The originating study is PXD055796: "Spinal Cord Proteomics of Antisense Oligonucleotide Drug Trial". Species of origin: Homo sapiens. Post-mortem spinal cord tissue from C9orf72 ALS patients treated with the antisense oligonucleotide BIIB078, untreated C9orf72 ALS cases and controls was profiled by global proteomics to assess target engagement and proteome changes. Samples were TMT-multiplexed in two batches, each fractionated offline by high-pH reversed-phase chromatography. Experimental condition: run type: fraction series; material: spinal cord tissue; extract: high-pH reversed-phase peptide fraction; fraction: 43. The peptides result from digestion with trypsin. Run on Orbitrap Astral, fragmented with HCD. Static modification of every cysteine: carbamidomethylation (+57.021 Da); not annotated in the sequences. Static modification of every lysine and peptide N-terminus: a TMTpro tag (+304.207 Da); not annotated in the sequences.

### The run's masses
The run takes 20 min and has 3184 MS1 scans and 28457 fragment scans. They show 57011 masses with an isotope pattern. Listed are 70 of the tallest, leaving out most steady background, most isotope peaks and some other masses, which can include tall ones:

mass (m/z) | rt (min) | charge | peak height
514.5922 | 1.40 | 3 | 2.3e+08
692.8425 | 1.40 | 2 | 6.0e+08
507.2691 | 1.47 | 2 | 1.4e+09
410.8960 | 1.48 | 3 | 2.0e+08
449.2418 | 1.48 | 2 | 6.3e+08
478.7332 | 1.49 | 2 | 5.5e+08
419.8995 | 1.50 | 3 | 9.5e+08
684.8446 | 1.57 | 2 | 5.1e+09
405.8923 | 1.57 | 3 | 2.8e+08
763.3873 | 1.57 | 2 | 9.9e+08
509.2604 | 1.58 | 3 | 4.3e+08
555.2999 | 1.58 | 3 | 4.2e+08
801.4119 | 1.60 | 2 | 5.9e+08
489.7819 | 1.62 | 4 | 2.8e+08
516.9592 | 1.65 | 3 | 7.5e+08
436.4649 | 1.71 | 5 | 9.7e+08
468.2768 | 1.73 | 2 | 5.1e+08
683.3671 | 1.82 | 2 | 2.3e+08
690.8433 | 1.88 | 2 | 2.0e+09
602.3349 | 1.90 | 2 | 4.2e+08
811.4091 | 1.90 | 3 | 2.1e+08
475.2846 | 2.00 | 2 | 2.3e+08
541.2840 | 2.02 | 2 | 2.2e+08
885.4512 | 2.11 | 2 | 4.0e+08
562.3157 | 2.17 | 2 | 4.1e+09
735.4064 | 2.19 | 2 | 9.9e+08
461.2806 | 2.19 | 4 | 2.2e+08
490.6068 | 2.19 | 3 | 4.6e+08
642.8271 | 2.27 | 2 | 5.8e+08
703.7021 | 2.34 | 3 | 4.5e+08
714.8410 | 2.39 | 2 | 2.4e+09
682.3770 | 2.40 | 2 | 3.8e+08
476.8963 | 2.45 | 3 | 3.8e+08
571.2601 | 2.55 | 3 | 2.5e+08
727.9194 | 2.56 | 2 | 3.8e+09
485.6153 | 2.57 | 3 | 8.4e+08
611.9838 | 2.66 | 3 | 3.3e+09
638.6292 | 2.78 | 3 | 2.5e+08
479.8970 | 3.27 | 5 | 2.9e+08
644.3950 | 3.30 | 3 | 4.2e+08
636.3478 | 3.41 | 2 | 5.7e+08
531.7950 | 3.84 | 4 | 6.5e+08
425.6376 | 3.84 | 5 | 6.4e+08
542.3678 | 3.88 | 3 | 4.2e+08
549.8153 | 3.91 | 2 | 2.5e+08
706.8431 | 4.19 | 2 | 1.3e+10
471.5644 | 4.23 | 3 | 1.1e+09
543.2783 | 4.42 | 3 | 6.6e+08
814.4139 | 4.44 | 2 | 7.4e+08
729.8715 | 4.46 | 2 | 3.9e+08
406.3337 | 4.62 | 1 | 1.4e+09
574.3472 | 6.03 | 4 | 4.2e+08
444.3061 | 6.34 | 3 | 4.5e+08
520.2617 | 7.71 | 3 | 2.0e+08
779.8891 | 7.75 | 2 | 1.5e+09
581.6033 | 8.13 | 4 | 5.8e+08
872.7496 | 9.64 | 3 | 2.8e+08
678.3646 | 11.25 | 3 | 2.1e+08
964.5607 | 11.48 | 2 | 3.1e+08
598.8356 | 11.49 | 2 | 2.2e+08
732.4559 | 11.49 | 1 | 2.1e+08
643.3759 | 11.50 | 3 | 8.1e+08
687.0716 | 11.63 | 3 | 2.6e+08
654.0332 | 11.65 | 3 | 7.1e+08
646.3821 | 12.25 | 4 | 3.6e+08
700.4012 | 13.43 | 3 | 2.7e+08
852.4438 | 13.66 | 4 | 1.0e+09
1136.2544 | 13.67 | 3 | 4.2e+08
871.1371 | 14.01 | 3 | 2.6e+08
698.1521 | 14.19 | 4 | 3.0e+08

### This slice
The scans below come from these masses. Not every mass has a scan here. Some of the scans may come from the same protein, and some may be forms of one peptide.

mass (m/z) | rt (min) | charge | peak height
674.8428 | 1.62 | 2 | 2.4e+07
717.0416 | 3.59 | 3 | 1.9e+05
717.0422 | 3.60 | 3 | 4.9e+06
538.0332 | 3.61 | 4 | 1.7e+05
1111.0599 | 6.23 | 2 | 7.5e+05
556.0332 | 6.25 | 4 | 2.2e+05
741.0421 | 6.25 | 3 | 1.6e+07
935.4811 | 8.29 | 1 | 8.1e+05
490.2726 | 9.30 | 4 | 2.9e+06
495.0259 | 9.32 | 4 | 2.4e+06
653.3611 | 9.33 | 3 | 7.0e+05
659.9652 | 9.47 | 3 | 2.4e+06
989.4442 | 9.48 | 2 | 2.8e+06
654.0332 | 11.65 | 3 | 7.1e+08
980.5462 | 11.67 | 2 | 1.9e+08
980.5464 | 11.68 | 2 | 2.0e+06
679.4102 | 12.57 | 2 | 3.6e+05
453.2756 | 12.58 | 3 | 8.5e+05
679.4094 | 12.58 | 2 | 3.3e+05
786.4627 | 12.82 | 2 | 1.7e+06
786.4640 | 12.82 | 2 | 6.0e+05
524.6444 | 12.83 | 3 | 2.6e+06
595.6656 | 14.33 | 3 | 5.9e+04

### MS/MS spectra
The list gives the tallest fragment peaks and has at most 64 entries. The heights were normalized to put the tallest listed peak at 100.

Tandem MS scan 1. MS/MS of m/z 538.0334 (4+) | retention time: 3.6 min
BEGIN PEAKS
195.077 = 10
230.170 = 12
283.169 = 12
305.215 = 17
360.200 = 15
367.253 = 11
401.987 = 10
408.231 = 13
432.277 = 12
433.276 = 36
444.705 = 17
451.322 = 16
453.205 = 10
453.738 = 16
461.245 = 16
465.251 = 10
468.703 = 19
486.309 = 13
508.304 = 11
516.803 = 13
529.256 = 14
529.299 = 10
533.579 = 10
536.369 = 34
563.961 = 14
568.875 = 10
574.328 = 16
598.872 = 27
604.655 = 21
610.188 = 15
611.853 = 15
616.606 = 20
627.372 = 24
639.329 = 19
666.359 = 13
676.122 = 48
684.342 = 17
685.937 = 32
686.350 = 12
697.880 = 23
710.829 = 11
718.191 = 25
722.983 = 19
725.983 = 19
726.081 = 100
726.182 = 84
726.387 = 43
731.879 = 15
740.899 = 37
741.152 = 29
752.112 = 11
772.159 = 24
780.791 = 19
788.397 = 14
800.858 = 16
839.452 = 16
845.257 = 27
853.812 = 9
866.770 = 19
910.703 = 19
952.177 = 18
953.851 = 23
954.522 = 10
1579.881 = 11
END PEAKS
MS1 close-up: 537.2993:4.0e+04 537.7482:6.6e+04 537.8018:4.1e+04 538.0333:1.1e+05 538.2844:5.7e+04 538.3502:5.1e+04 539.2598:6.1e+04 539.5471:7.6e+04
Peak labels:
m/z 305.22: intact tag
m/z 360.20: y3
m/z 433.28: b1
m/z 461.25: y4
m/z 574.33: y5
m/z 788.40: b11++
Match: QISDGEREELNLTANR, fairly high
Source protein: BAG family molecular chaperone regulator 2 (BAG2, O95816)

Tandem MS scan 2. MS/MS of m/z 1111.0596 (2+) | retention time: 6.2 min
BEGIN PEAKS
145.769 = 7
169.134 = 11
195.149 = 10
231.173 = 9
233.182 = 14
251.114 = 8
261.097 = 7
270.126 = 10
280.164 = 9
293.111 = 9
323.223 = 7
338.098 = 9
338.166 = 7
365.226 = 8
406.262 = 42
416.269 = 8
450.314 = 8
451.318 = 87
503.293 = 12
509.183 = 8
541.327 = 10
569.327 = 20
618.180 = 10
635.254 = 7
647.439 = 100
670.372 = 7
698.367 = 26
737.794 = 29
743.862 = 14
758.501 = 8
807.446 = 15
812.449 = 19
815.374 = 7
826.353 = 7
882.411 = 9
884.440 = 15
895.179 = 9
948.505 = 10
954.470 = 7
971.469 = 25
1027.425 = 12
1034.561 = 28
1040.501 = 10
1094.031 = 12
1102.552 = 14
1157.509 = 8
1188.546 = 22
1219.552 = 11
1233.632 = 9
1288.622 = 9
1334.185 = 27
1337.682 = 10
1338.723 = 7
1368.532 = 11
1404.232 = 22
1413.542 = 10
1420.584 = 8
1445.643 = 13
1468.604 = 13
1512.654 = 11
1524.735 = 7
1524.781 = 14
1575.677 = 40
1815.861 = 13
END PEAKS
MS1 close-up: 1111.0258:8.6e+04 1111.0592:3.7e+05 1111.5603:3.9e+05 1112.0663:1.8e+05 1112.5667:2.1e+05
Peak labels:
m/z 293.11: int YE
m/z 406.26: b1
m/z 451.32: y1
m/z 541.33: a2
m/z 569.33: b2
m/z 647.44: y3
m/z 670.37: a3
m/z 698.37: b3
m/z 884.44: b4
m/z 971.47: b5
m/z 1034.56: y6
m/z 1040.50: b6-H2O
m/z 1102.55: precursor-NH3++
m/z 1233.63: y8-NH3
m/z 1337.68: y9
m/z 1445.64: b9
m/z 1815.86: y12
Match: TYEWSSEEEEPVK, high
Source protein: Atlastin-1 (ATL1, Q8WXF7)

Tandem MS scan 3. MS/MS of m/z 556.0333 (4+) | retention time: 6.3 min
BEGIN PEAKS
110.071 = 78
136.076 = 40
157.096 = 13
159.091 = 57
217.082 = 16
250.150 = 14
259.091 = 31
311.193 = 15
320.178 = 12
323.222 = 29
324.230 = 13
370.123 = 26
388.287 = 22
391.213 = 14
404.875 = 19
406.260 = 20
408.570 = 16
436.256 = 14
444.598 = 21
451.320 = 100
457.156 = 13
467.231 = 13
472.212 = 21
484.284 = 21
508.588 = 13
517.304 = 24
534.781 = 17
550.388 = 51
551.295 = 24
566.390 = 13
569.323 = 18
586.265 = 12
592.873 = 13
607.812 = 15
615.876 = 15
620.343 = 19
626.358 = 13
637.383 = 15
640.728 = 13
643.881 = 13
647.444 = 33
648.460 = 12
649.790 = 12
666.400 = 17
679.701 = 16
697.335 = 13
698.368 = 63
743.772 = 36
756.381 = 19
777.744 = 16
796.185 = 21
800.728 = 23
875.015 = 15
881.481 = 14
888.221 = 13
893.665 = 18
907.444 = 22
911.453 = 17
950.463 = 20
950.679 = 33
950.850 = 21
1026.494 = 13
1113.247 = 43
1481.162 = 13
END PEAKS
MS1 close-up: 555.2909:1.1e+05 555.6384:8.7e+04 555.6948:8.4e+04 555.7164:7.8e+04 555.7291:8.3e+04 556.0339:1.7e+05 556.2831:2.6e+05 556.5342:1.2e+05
The same neutral mass as scan 2, at another charge and at about the same time. Shared peaks include that scan's b1, b2, b3, y1 and y3.
Peak labels:
m/z 136.08: imm Y
m/z 159.09: imm W
m/z 324.23: y3++
m/z 406.26: b1
m/z 451.32: y1
m/z 550.39: y2
m/z 569.32: b2
m/z 647.44: y3
m/z 698.37: b3
Match: TYEWSSEEEEPVK, high
Source protein: Atlastin-1 (ATL1, Q8WXF7)

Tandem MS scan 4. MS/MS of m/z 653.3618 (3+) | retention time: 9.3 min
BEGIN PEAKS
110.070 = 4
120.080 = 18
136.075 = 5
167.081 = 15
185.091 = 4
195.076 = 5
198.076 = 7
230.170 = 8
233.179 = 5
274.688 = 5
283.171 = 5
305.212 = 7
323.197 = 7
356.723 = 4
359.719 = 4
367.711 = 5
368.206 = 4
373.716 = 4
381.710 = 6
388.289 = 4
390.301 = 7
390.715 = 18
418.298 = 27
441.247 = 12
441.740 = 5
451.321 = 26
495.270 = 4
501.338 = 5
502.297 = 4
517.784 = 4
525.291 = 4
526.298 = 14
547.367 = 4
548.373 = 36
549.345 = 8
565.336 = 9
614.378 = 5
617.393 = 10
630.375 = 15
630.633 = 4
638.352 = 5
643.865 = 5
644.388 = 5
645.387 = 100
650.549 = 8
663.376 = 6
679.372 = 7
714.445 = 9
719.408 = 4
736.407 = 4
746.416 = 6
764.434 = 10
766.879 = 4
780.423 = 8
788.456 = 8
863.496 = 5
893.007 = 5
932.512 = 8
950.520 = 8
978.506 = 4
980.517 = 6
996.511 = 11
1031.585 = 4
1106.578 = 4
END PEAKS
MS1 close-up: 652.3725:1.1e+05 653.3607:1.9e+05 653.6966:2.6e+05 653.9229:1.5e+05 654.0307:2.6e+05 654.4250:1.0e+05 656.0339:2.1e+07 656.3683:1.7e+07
Peak labels:
m/z 120.08: imm F
m/z 274.69: y2++
m/z 305.21: intact tag
m/z 390.30: a1
m/z 418.30: b1
m/z 451.32: y1
m/z 501.34: b2-CH4SO
m/z 548.37: y2
m/z 565.34: b2
m/z 617.39: y3-H2O
m/z 679.37: b3
m/z 714.45: y4-H2O
m/z 780.42: b4
m/z 863.50: y5
m/z 932.51: b6-CH4SO
m/z 978.51: b6-H2O
m/z 996.51: b6
m/z 1031.59: y7
Match: IM[Oxidation]NTFS[Dehydrated]VMPSPK, medium / IM[Oxidation]NTFSVMPS[Dehydrated]PK, very low
Localization is not certain.
Source protein: Tubulin beta-2B chain (TUBB2B, Q9BVA1) (or a close relative)

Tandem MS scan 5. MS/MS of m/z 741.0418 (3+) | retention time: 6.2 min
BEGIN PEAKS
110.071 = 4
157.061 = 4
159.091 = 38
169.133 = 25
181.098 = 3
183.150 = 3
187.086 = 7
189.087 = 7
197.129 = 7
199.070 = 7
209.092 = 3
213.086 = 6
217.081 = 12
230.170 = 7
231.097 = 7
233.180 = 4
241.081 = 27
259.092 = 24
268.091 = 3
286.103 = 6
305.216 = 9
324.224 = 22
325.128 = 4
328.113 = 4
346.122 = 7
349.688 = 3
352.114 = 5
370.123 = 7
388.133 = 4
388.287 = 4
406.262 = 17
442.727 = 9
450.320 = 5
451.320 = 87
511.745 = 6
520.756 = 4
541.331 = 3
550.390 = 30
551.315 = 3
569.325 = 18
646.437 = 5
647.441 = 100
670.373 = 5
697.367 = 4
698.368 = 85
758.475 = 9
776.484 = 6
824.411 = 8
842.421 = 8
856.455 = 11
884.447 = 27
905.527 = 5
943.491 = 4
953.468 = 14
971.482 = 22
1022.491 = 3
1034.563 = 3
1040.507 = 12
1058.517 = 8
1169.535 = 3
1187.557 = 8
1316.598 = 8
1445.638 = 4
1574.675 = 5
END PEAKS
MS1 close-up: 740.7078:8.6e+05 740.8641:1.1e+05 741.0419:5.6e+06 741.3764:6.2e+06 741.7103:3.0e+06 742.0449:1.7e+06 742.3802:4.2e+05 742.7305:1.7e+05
The same neutral mass as scan 3, in a different charge state and at about the same time. The peaks in common include scan 3's b1, b2, b3, y1, y2, y3 and y3++.
Peak labels:
m/z 159.09: imm W
m/z 169.13: int PV-CO
m/z 189.09: int SE-CO
m/z 197.13: int PV
m/z 199.07: int SE-H2O
m/z 217.08: int SE
m/z 231.10: int EE-CO
m/z 241.08: int EE-H2O
m/z 259.09: int EE
m/z 305.22: intact tag
m/z 324.22: y3++
m/z 328.11: int SEE-H2O
m/z 346.12: int SEE
m/z 370.12: int EEE-H2O
m/z 388.13: int EEE
m/z 406.26: b1
m/z 451.32: y1
m/z 541.33: a2
m/z 550.39: y2
m/z 551.32: b2-H2O
m/z 569.33: b2
m/z 647.44: y3
m/z 670.37: a3
m/z 698.37: b3
m/z 758.48: y4-H2O
m/z 776.48: y4
m/z 856.46: a4
m/z 884.45: b4
m/z 905.53: y5
m/z 953.47: b5-H2O
m/z 971.48: b5
m/z 1034.56: y6
m/z 1040.51: b6-H2O
m/z 1058.52: b6
m/z 1169.54: b7-H2O
m/z 1187.56: b7
m/z 1316.60: b8
m/z 1445.64: b9
m/z 1574.68: b10
Match: TYEWSSEEEEPVK, high
Source protein: Atlastin-1 (ATL1, Q8WXF7)

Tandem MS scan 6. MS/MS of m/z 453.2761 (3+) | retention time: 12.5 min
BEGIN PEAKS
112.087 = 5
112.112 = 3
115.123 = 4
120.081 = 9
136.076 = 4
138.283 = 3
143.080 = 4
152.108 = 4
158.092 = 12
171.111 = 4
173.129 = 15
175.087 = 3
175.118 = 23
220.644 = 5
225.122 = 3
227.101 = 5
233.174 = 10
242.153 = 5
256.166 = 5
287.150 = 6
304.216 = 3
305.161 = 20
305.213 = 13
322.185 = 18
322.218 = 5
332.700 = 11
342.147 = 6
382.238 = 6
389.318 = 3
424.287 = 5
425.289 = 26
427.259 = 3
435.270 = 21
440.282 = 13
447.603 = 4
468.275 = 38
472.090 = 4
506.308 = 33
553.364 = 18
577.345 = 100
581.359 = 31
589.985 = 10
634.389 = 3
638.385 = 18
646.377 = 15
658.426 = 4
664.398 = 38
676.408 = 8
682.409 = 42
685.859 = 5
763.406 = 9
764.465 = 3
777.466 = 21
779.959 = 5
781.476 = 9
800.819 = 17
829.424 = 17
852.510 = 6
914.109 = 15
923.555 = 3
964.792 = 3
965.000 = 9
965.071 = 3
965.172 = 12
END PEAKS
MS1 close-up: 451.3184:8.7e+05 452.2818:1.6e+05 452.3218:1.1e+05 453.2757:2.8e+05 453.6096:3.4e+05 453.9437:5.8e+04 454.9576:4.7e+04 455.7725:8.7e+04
Peak labels:
m/z 112.09: imm R-NH3
m/z 120.08: imm F
m/z 136.08: imm Y
m/z 143.08: int AA
m/z 158.09: y1-NH3
m/z 171.11: int VA
m/z 175.12: y1
m/z 256.17: int AAI
m/z 305.16: y2-NH3
m/z 305.21: intact tag
m/z 322.19: y2
m/z 435.27: y3
m/z 440.28: a1
m/z 447.60: precursor-NH3+++
m/z 468.28: b1
m/z 506.31: y4
m/z 553.36: a2
m/z 577.35: y5
m/z 581.36: b2
m/z 664.40: b3-H2O
m/z 676.41: y6
m/z 682.41: b3
m/z 777.47: y7
m/z 781.48: b4
m/z 852.51: b5
m/z 923.56: b6
Match: YLTVAAIFR, high
Source protein: Tubulin beta-2B chain (TUBB2B, Q9BVA1) (or a close relative)

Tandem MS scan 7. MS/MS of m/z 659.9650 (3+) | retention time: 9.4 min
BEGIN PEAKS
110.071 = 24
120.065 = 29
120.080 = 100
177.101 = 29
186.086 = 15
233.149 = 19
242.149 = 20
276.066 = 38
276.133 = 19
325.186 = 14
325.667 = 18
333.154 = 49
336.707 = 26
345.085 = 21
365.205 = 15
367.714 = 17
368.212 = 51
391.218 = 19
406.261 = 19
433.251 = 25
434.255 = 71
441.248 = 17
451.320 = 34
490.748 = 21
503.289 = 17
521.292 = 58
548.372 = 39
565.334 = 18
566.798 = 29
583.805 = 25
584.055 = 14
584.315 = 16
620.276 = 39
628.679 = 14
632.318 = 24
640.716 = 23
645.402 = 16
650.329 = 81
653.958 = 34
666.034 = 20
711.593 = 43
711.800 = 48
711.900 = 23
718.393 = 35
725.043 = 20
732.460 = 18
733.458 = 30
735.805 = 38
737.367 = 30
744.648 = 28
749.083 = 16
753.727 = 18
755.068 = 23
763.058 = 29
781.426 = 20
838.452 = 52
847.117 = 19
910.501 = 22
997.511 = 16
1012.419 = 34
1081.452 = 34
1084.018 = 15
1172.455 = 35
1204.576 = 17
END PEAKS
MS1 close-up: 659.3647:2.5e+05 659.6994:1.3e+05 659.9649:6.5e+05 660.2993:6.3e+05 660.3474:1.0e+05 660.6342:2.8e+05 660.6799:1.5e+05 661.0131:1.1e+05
Peak labels:
m/z 120.07: y1
m/z 120.08: imm F
m/z 233.15: y2
m/z 333.15: int QGF
m/z 406.26: a1
m/z 434.26: b1
m/z 521.29: b2
m/z 632.32: b3-H2O
m/z 650.33: b3
m/z 653.96: precursor-H2O+++
m/z 737.37: b4
m/z 1012.42: b6
m/z 1172.46: b7
Match: ESESCDCLQGFQLT, high
Source protein: Tubulin beta-2B chain (TUBB2B, Q9BVA1) (or a close relative)

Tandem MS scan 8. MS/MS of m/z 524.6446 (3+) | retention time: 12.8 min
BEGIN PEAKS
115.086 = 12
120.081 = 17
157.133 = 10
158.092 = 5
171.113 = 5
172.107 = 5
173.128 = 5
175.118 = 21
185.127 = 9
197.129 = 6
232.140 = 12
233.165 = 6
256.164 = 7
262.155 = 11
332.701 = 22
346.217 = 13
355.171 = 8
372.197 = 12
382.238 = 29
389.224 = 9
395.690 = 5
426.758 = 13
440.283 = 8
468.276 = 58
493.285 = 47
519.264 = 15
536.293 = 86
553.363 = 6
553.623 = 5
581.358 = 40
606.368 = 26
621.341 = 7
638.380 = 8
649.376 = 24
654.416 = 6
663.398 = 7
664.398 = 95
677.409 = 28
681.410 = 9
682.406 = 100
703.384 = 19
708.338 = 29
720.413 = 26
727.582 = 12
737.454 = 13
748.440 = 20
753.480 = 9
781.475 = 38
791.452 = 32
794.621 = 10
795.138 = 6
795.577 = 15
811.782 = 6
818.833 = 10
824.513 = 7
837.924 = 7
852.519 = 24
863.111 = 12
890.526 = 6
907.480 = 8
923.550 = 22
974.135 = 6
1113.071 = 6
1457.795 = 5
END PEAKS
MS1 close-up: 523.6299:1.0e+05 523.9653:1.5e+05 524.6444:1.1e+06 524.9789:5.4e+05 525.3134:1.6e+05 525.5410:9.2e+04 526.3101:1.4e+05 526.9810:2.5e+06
Relative to scan 6, this peptide measures about 214.11 Da heavier. The peaks in common include scan 6's b1, b2, b3, b4, b5, b6 and y1. Shifted by that mass: that scan's y2 to 536.29 (y4 here), y3 to 649.38 (y5 here), y4 to 720.41 (y6 here), y5 to 791.45 (y7 here), y6 to 890.53 (y8 here).
Peak labels:
m/z 120.08: imm F
m/z 157.13: int AI-CO
m/z 158.09: y1-NH3
m/z 171.11: int VA
m/z 175.12: y1
m/z 185.13: int AI
m/z 232.14: y2
m/z 256.16: int AAI
m/z 372.20: y3-NH3
m/z 389.22: y3
m/z 440.28: a1
m/z 468.28: b1
m/z 519.26: y4-NH3
m/z 536.29: y4
m/z 553.36: a2
m/z 581.36: b2
m/z 649.38: y5
m/z 654.42: a3
m/z 664.40: b3-H2O
m/z 682.41: b3
m/z 703.38: y6-NH3
m/z 720.41: y6
m/z 753.48: a4
m/z 781.48: b4
m/z 791.45: y7
m/z 824.51: a5
m/z 852.52: b5
m/z 890.53: y8
m/z 923.55: b6
Match: YLTVAAIFR[Deamidated]GR, fairly high
Source protein: Tubulin beta-2B chain (TUBB2B, Q9BVA1) (or a close relative)

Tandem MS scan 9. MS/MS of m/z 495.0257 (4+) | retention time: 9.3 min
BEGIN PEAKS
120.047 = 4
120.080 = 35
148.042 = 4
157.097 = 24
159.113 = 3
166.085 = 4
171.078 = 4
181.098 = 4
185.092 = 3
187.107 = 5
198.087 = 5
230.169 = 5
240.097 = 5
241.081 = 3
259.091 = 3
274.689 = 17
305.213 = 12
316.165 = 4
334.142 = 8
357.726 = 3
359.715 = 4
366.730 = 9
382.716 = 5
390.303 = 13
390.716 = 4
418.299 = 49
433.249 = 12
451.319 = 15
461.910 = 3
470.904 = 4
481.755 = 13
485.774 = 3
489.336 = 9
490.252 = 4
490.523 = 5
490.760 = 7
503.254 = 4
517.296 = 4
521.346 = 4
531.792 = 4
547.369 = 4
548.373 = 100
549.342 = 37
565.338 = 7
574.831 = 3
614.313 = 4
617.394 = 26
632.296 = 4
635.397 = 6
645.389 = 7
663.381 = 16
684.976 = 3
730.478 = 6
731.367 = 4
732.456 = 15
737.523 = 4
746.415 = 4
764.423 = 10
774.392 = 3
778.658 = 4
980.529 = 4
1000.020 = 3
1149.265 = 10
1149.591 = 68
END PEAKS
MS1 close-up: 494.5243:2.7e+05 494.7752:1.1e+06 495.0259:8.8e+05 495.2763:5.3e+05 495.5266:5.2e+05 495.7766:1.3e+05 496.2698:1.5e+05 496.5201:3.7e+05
Peak labels:
m/z 120.08: imm F
m/z 157.10: int PS-CO
m/z 159.11: int SV-CO
m/z 185.09: int PS
m/z 187.11: int SV
m/z 274.69: y2++
m/z 305.21: intact tag
m/z 334.14: int SVM[Oxidation]
m/z 357.73: y4-H2O++
m/z 366.73: y4++
m/z 390.30: a1
m/z 418.30: b1
m/z 451.32: y1
m/z 490.52: precursor-NH3++++
m/z 521.35: a2
m/z 548.37: y2
m/z 549.34: b2
m/z 617.39: y3-H2O
m/z 635.40: y3
m/z 663.38: b3
m/z 732.46: y4
m/z 746.42: b4-H2O
m/z 764.42: b4
m/z 980.53: b6-H2O
Match: IMNTFSVM[Oxidation]PSPK with an M+1 precursor, high
Source protein: Tubulin beta-2B chain (TUBB2B, Q9BVA1) (or a close relative)

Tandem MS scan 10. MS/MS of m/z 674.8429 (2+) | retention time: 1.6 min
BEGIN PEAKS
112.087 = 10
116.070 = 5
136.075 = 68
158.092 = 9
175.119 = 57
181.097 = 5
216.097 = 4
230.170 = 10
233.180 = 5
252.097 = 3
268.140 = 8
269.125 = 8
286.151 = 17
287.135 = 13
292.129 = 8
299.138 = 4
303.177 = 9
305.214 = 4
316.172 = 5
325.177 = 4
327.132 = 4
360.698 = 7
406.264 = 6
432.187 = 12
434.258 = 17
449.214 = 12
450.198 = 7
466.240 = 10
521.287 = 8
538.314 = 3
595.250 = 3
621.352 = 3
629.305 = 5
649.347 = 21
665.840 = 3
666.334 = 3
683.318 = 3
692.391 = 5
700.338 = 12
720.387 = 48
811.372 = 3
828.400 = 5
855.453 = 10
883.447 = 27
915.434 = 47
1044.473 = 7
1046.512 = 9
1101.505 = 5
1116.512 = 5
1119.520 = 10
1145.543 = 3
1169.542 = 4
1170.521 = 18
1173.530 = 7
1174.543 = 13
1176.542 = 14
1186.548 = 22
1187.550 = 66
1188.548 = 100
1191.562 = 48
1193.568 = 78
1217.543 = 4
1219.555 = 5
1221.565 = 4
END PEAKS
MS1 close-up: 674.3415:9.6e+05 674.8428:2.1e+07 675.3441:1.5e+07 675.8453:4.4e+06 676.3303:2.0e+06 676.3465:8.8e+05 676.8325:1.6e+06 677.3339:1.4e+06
Peak labels:
m/z 112.09: imm R-NH3
m/z 136.08: imm Y
m/z 158.09: y1-NH3
m/z 175.12: y1
m/z 216.10: int SQ
m/z 269.13: int SQA-H2O
m/z 286.15: y2-NH3
m/z 287.14: int SQA
m/z 292.13: int YQ
m/z 299.14: int YY-CO
m/z 303.18: y2
m/z 305.21: intact tag
m/z 327.13: int YY
m/z 406.26: a1
m/z 434.26: b1
m/z 449.21: y3-NH3
m/z 450.20: int SQAY
m/z 466.24: y3
m/z 521.29: b2
m/z 621.35: a3
m/z 629.31: y4
m/z 649.35: b3
m/z 665.84: precursor-H2O++
m/z 666.33: precursor-NH3++
m/z 683.32: y5-NH3
m/z 692.39: a4
m/z 700.34: y5
m/z 720.39: b4
m/z 811.37: y6-NH3
m/z 828.40: y6
m/z 855.45: a5
m/z 883.45: b5
m/z 915.43: y7
m/z 1046.51: b6
Match: ESQAYYQR, high
Source protein: Major prion protein (PRNP, P04156)

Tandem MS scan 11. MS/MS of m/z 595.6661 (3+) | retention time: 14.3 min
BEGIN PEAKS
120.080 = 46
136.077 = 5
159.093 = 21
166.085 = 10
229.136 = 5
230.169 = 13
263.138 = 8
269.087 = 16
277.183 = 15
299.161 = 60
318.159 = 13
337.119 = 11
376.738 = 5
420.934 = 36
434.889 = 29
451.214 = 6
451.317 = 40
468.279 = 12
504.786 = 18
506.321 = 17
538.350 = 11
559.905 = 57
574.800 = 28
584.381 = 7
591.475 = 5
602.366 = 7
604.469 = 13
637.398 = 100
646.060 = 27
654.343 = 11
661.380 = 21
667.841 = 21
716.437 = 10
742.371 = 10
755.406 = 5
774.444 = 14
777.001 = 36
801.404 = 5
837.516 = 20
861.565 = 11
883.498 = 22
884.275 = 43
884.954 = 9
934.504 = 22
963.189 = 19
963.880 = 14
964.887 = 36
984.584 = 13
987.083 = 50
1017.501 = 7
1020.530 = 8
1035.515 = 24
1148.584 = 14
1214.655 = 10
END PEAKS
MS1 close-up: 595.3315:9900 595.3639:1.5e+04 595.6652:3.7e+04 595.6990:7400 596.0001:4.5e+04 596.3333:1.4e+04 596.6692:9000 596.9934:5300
Peak labels:
m/z 120.08: imm F
m/z 136.08: imm Y
m/z 159.09: imm W
m/z 451.32: y1
m/z 468.28: b1
m/z 637.40: y2
m/z 654.34: b3
m/z 801.40: b4
m/z 837.52: y4
m/z 984.58: y5
m/z 1017.50: b6-H2O
m/z 1035.52: b6
m/z 1148.58: b7
Match: YEGFFSLWK, high
Source protein: Mitochondrial 2-oxoglutarate/malate carrier protein (SLC25A11, Q02978)

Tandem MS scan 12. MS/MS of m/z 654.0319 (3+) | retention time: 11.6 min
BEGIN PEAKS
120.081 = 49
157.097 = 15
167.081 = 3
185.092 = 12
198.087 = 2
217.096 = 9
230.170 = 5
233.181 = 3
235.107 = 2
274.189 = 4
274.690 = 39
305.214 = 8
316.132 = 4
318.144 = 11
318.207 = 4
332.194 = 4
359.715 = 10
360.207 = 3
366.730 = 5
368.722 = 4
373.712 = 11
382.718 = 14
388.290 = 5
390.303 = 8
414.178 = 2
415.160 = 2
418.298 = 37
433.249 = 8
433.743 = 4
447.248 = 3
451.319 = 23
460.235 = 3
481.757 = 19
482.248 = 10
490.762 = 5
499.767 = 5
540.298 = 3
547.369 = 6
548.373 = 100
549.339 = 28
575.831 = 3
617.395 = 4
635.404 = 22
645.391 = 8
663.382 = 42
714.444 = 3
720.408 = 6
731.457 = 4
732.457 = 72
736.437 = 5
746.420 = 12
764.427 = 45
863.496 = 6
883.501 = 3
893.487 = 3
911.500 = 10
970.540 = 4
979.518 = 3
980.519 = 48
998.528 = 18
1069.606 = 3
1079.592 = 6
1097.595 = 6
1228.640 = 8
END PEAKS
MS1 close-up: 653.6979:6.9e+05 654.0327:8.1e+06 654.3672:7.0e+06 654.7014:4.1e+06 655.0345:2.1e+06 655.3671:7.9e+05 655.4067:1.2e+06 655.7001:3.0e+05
Peak labels:
m/z 120.08: imm F
m/z 157.10: int PS-CO
m/z 167.08: int PS-H2O
m/z 185.09: int PS
m/z 217.10: int FS-H2O
m/z 235.11: int FS
m/z 274.69: y2++
m/z 305.21: intact tag
m/z 316.13: int MPS
m/z 318.21: y3++
m/z 366.73: y4++
m/z 390.30: a1
m/z 418.30: b1
m/z 451.32: y1
m/z 548.37: y2
m/z 549.34: b2
m/z 617.40: y3-H2O
m/z 635.40: y3
m/z 663.38: b3
m/z 714.44: y4-H2O
m/z 732.46: y4
m/z 736.44: a4
m/z 746.42: b4-H2O
m/z 764.43: b4
m/z 863.50: y5
m/z 883.50: a5
m/z 893.49: b5-H2O
m/z 911.50: b5
m/z 970.54: a6
m/z 980.52: b6-H2O
m/z 998.53: b6
m/z 1069.61: a7
m/z 1079.59: b7-H2O
m/z 1097.60: b7
m/z 1228.64: b8
Match: IMNTFSVMPSPK, high
Source protein: Tubulin beta-2B chain (TUBB2B, Q9BVA1) (or a close relative)

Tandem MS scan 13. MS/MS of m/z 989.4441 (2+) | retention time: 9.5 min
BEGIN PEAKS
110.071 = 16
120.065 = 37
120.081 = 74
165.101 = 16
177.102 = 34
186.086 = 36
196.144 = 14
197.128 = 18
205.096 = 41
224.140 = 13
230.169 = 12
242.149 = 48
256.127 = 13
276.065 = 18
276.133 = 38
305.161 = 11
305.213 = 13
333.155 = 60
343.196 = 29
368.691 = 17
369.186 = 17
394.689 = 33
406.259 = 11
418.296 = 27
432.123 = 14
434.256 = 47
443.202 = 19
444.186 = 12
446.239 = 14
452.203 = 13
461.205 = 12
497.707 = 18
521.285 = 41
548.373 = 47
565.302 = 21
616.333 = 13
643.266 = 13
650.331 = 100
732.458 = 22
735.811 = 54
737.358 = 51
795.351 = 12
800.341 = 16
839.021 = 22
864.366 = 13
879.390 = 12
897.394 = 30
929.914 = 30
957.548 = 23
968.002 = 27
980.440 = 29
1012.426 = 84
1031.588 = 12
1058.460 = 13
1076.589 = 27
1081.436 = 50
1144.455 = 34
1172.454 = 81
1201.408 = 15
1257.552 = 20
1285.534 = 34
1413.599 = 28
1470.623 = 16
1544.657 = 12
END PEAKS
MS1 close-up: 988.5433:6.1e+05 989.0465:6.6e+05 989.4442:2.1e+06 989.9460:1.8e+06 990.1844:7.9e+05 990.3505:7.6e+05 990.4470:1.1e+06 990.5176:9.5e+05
Same neutral mass as scan 7, at another charge and at about the same time. Recurring here: scan 7's b1, b2, b3, b4, b6, b7 and y1.
Peak labels:
m/z 120.07: y1
m/z 120.08: imm F
m/z 177.10: int GF-CO
m/z 186.09: int QG
m/z 205.10: int GF
m/z 242.15: int LQ
m/z 276.07: int CD
m/z 276.13: int FQ
m/z 305.21: intact tag
m/z 333.16: int QGF
m/z 343.20: y3-H2O
m/z 406.26: a1
m/z 434.26: b1
m/z 446.24: int LQGF
m/z 521.29: b2
m/z 565.30: y5
m/z 650.33: b3
m/z 737.36: b4
m/z 879.39: b5-H2O
m/z 897.39: b5
m/z 980.44: precursor-H2O++
m/z 1012.43: b6
m/z 1144.46: a7
m/z 1172.45: b7
m/z 1285.53: b8
m/z 1413.60: b9
m/z 1470.62: b10
m/z 1544.66: y13
Match: ESESCDCLQGFQLT, high
Source protein: Tubulin beta-2B chain (TUBB2B, Q9BVA1) (or a close relative)

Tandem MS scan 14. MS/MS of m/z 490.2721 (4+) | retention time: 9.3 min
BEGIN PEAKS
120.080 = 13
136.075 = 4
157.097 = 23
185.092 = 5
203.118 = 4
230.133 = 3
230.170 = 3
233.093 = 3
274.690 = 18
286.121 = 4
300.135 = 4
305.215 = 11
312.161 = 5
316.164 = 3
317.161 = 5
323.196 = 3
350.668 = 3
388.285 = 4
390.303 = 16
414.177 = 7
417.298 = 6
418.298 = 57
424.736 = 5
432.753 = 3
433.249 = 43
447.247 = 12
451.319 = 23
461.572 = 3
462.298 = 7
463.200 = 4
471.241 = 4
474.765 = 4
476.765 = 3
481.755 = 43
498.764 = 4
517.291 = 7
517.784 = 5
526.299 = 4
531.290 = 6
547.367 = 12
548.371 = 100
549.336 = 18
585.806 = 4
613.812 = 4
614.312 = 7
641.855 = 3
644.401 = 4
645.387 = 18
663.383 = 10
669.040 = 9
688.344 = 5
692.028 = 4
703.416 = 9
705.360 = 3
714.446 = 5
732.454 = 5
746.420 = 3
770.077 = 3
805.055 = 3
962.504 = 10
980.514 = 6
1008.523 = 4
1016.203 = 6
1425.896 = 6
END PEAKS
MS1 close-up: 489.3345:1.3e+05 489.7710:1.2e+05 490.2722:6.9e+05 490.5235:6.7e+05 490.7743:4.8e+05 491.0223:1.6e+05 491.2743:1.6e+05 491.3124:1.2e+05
Against scan 12, the neutral mass is about 2.01 Da lighter. The peaks in common include that scan's b1, b2, b3, y1, y2, y2++ and y4.
Peak labels:
m/z 120.08: imm F
m/z 157.10: int PS-CO
m/z 185.09: int PS
m/z 274.69: y2++
m/z 305.22: intact tag
m/z 390.30: a1
m/z 418.30: b1
m/z 451.32: y1
m/z 548.37: y2
m/z 549.34: b2
m/z 663.38: b3
m/z 714.45: y4-H2O
m/z 732.45: y4
m/z 746.42: b4
m/z 962.50: b6-H2O
m/z 980.51: b6
Match: IMNT[Dehydrated]FSVM[Oxidation]PSPK, medium / IMNTFS[Dehydrated]VM[Oxidation]PSPK, very low
Localization is not certain.
Source protein: Tubulin beta-2B chain (TUBB2B, Q9BVA1) (or a close relative)

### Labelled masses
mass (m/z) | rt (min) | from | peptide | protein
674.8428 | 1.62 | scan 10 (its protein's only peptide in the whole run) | ESQAYYQR | PRNP (rests on one peptide)
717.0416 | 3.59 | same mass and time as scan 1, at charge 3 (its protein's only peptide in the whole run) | QISDGEREELNLTANR | BAG2 (rests on one peptide)
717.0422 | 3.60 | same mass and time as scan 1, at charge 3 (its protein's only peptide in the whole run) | QISDGEREELNLTANR | BAG2 (rests on one peptide)
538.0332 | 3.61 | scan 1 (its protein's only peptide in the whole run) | QISDGEREELNLTANR | BAG2 (rests on one peptide)
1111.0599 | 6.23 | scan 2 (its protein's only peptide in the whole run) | TYEWSSEEEEPVK | ATL1 (rests on one peptide)
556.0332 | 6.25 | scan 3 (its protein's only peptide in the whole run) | TYEWSSEEEEPVK | ATL1 (rests on one peptide)
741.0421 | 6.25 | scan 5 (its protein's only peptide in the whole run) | TYEWSSEEEEPVK | ATL1 (rests on one peptide)
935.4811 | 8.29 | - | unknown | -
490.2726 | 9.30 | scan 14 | IMNT[Dehydrated]FSVM[Oxidation]PSPK (site uncertain) | TUBB2B (or a close relative)
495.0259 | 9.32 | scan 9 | IMNTFSVM[Oxidation]PSPK with an M+1 precursor | TUBB2B (or a close relative)
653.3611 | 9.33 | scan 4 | IM[Oxidation]NTFS[Dehydrated]VMPSPK (site uncertain) | TUBB2B (or a close relative)
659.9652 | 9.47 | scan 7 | ESESCDCLQGFQLT | TUBB2B (or a close relative)
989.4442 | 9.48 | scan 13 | ESESCDCLQGFQLT | TUBB2B (or a close relative)
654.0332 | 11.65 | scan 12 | IMNTFSVMPSPK | TUBB2B (or a close relative)
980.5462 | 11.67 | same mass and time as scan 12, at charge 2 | IMNTFSVMPSPK | TUBB2B (or a close relative)
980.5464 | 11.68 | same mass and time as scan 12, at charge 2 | IMNTFSVMPSPK | TUBB2B (or a close relative)
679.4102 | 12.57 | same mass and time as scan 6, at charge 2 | YLTVAAIFR | TUBB2B (or a close relative)
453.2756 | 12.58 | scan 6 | YLTVAAIFR | TUBB2B (or a close relative)
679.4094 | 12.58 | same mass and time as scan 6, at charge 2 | YLTVAAIFR | TUBB2B (or a close relative)
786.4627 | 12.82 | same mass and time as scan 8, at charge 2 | YLTVAAIFR[Deamidated]GR | TUBB2B (or a close relative)
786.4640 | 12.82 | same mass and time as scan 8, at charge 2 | YLTVAAIFR[Deamidated]GR | TUBB2B (or a close relative)
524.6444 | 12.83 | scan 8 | YLTVAAIFR[Deamidated]GR | TUBB2B (or a close relative)
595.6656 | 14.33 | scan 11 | YEGFFSLWK | SLC25A11

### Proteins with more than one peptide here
- Scans 4, 6, 7, 8, 9, 12, 13 and 14: 4 peptides of Tubulin beta-2B chain (TUBB2B, Q9BVA1). These scans cover residues 123-136, 163-174 and 310-320 of its 445 residues. Each could also come from a close relative.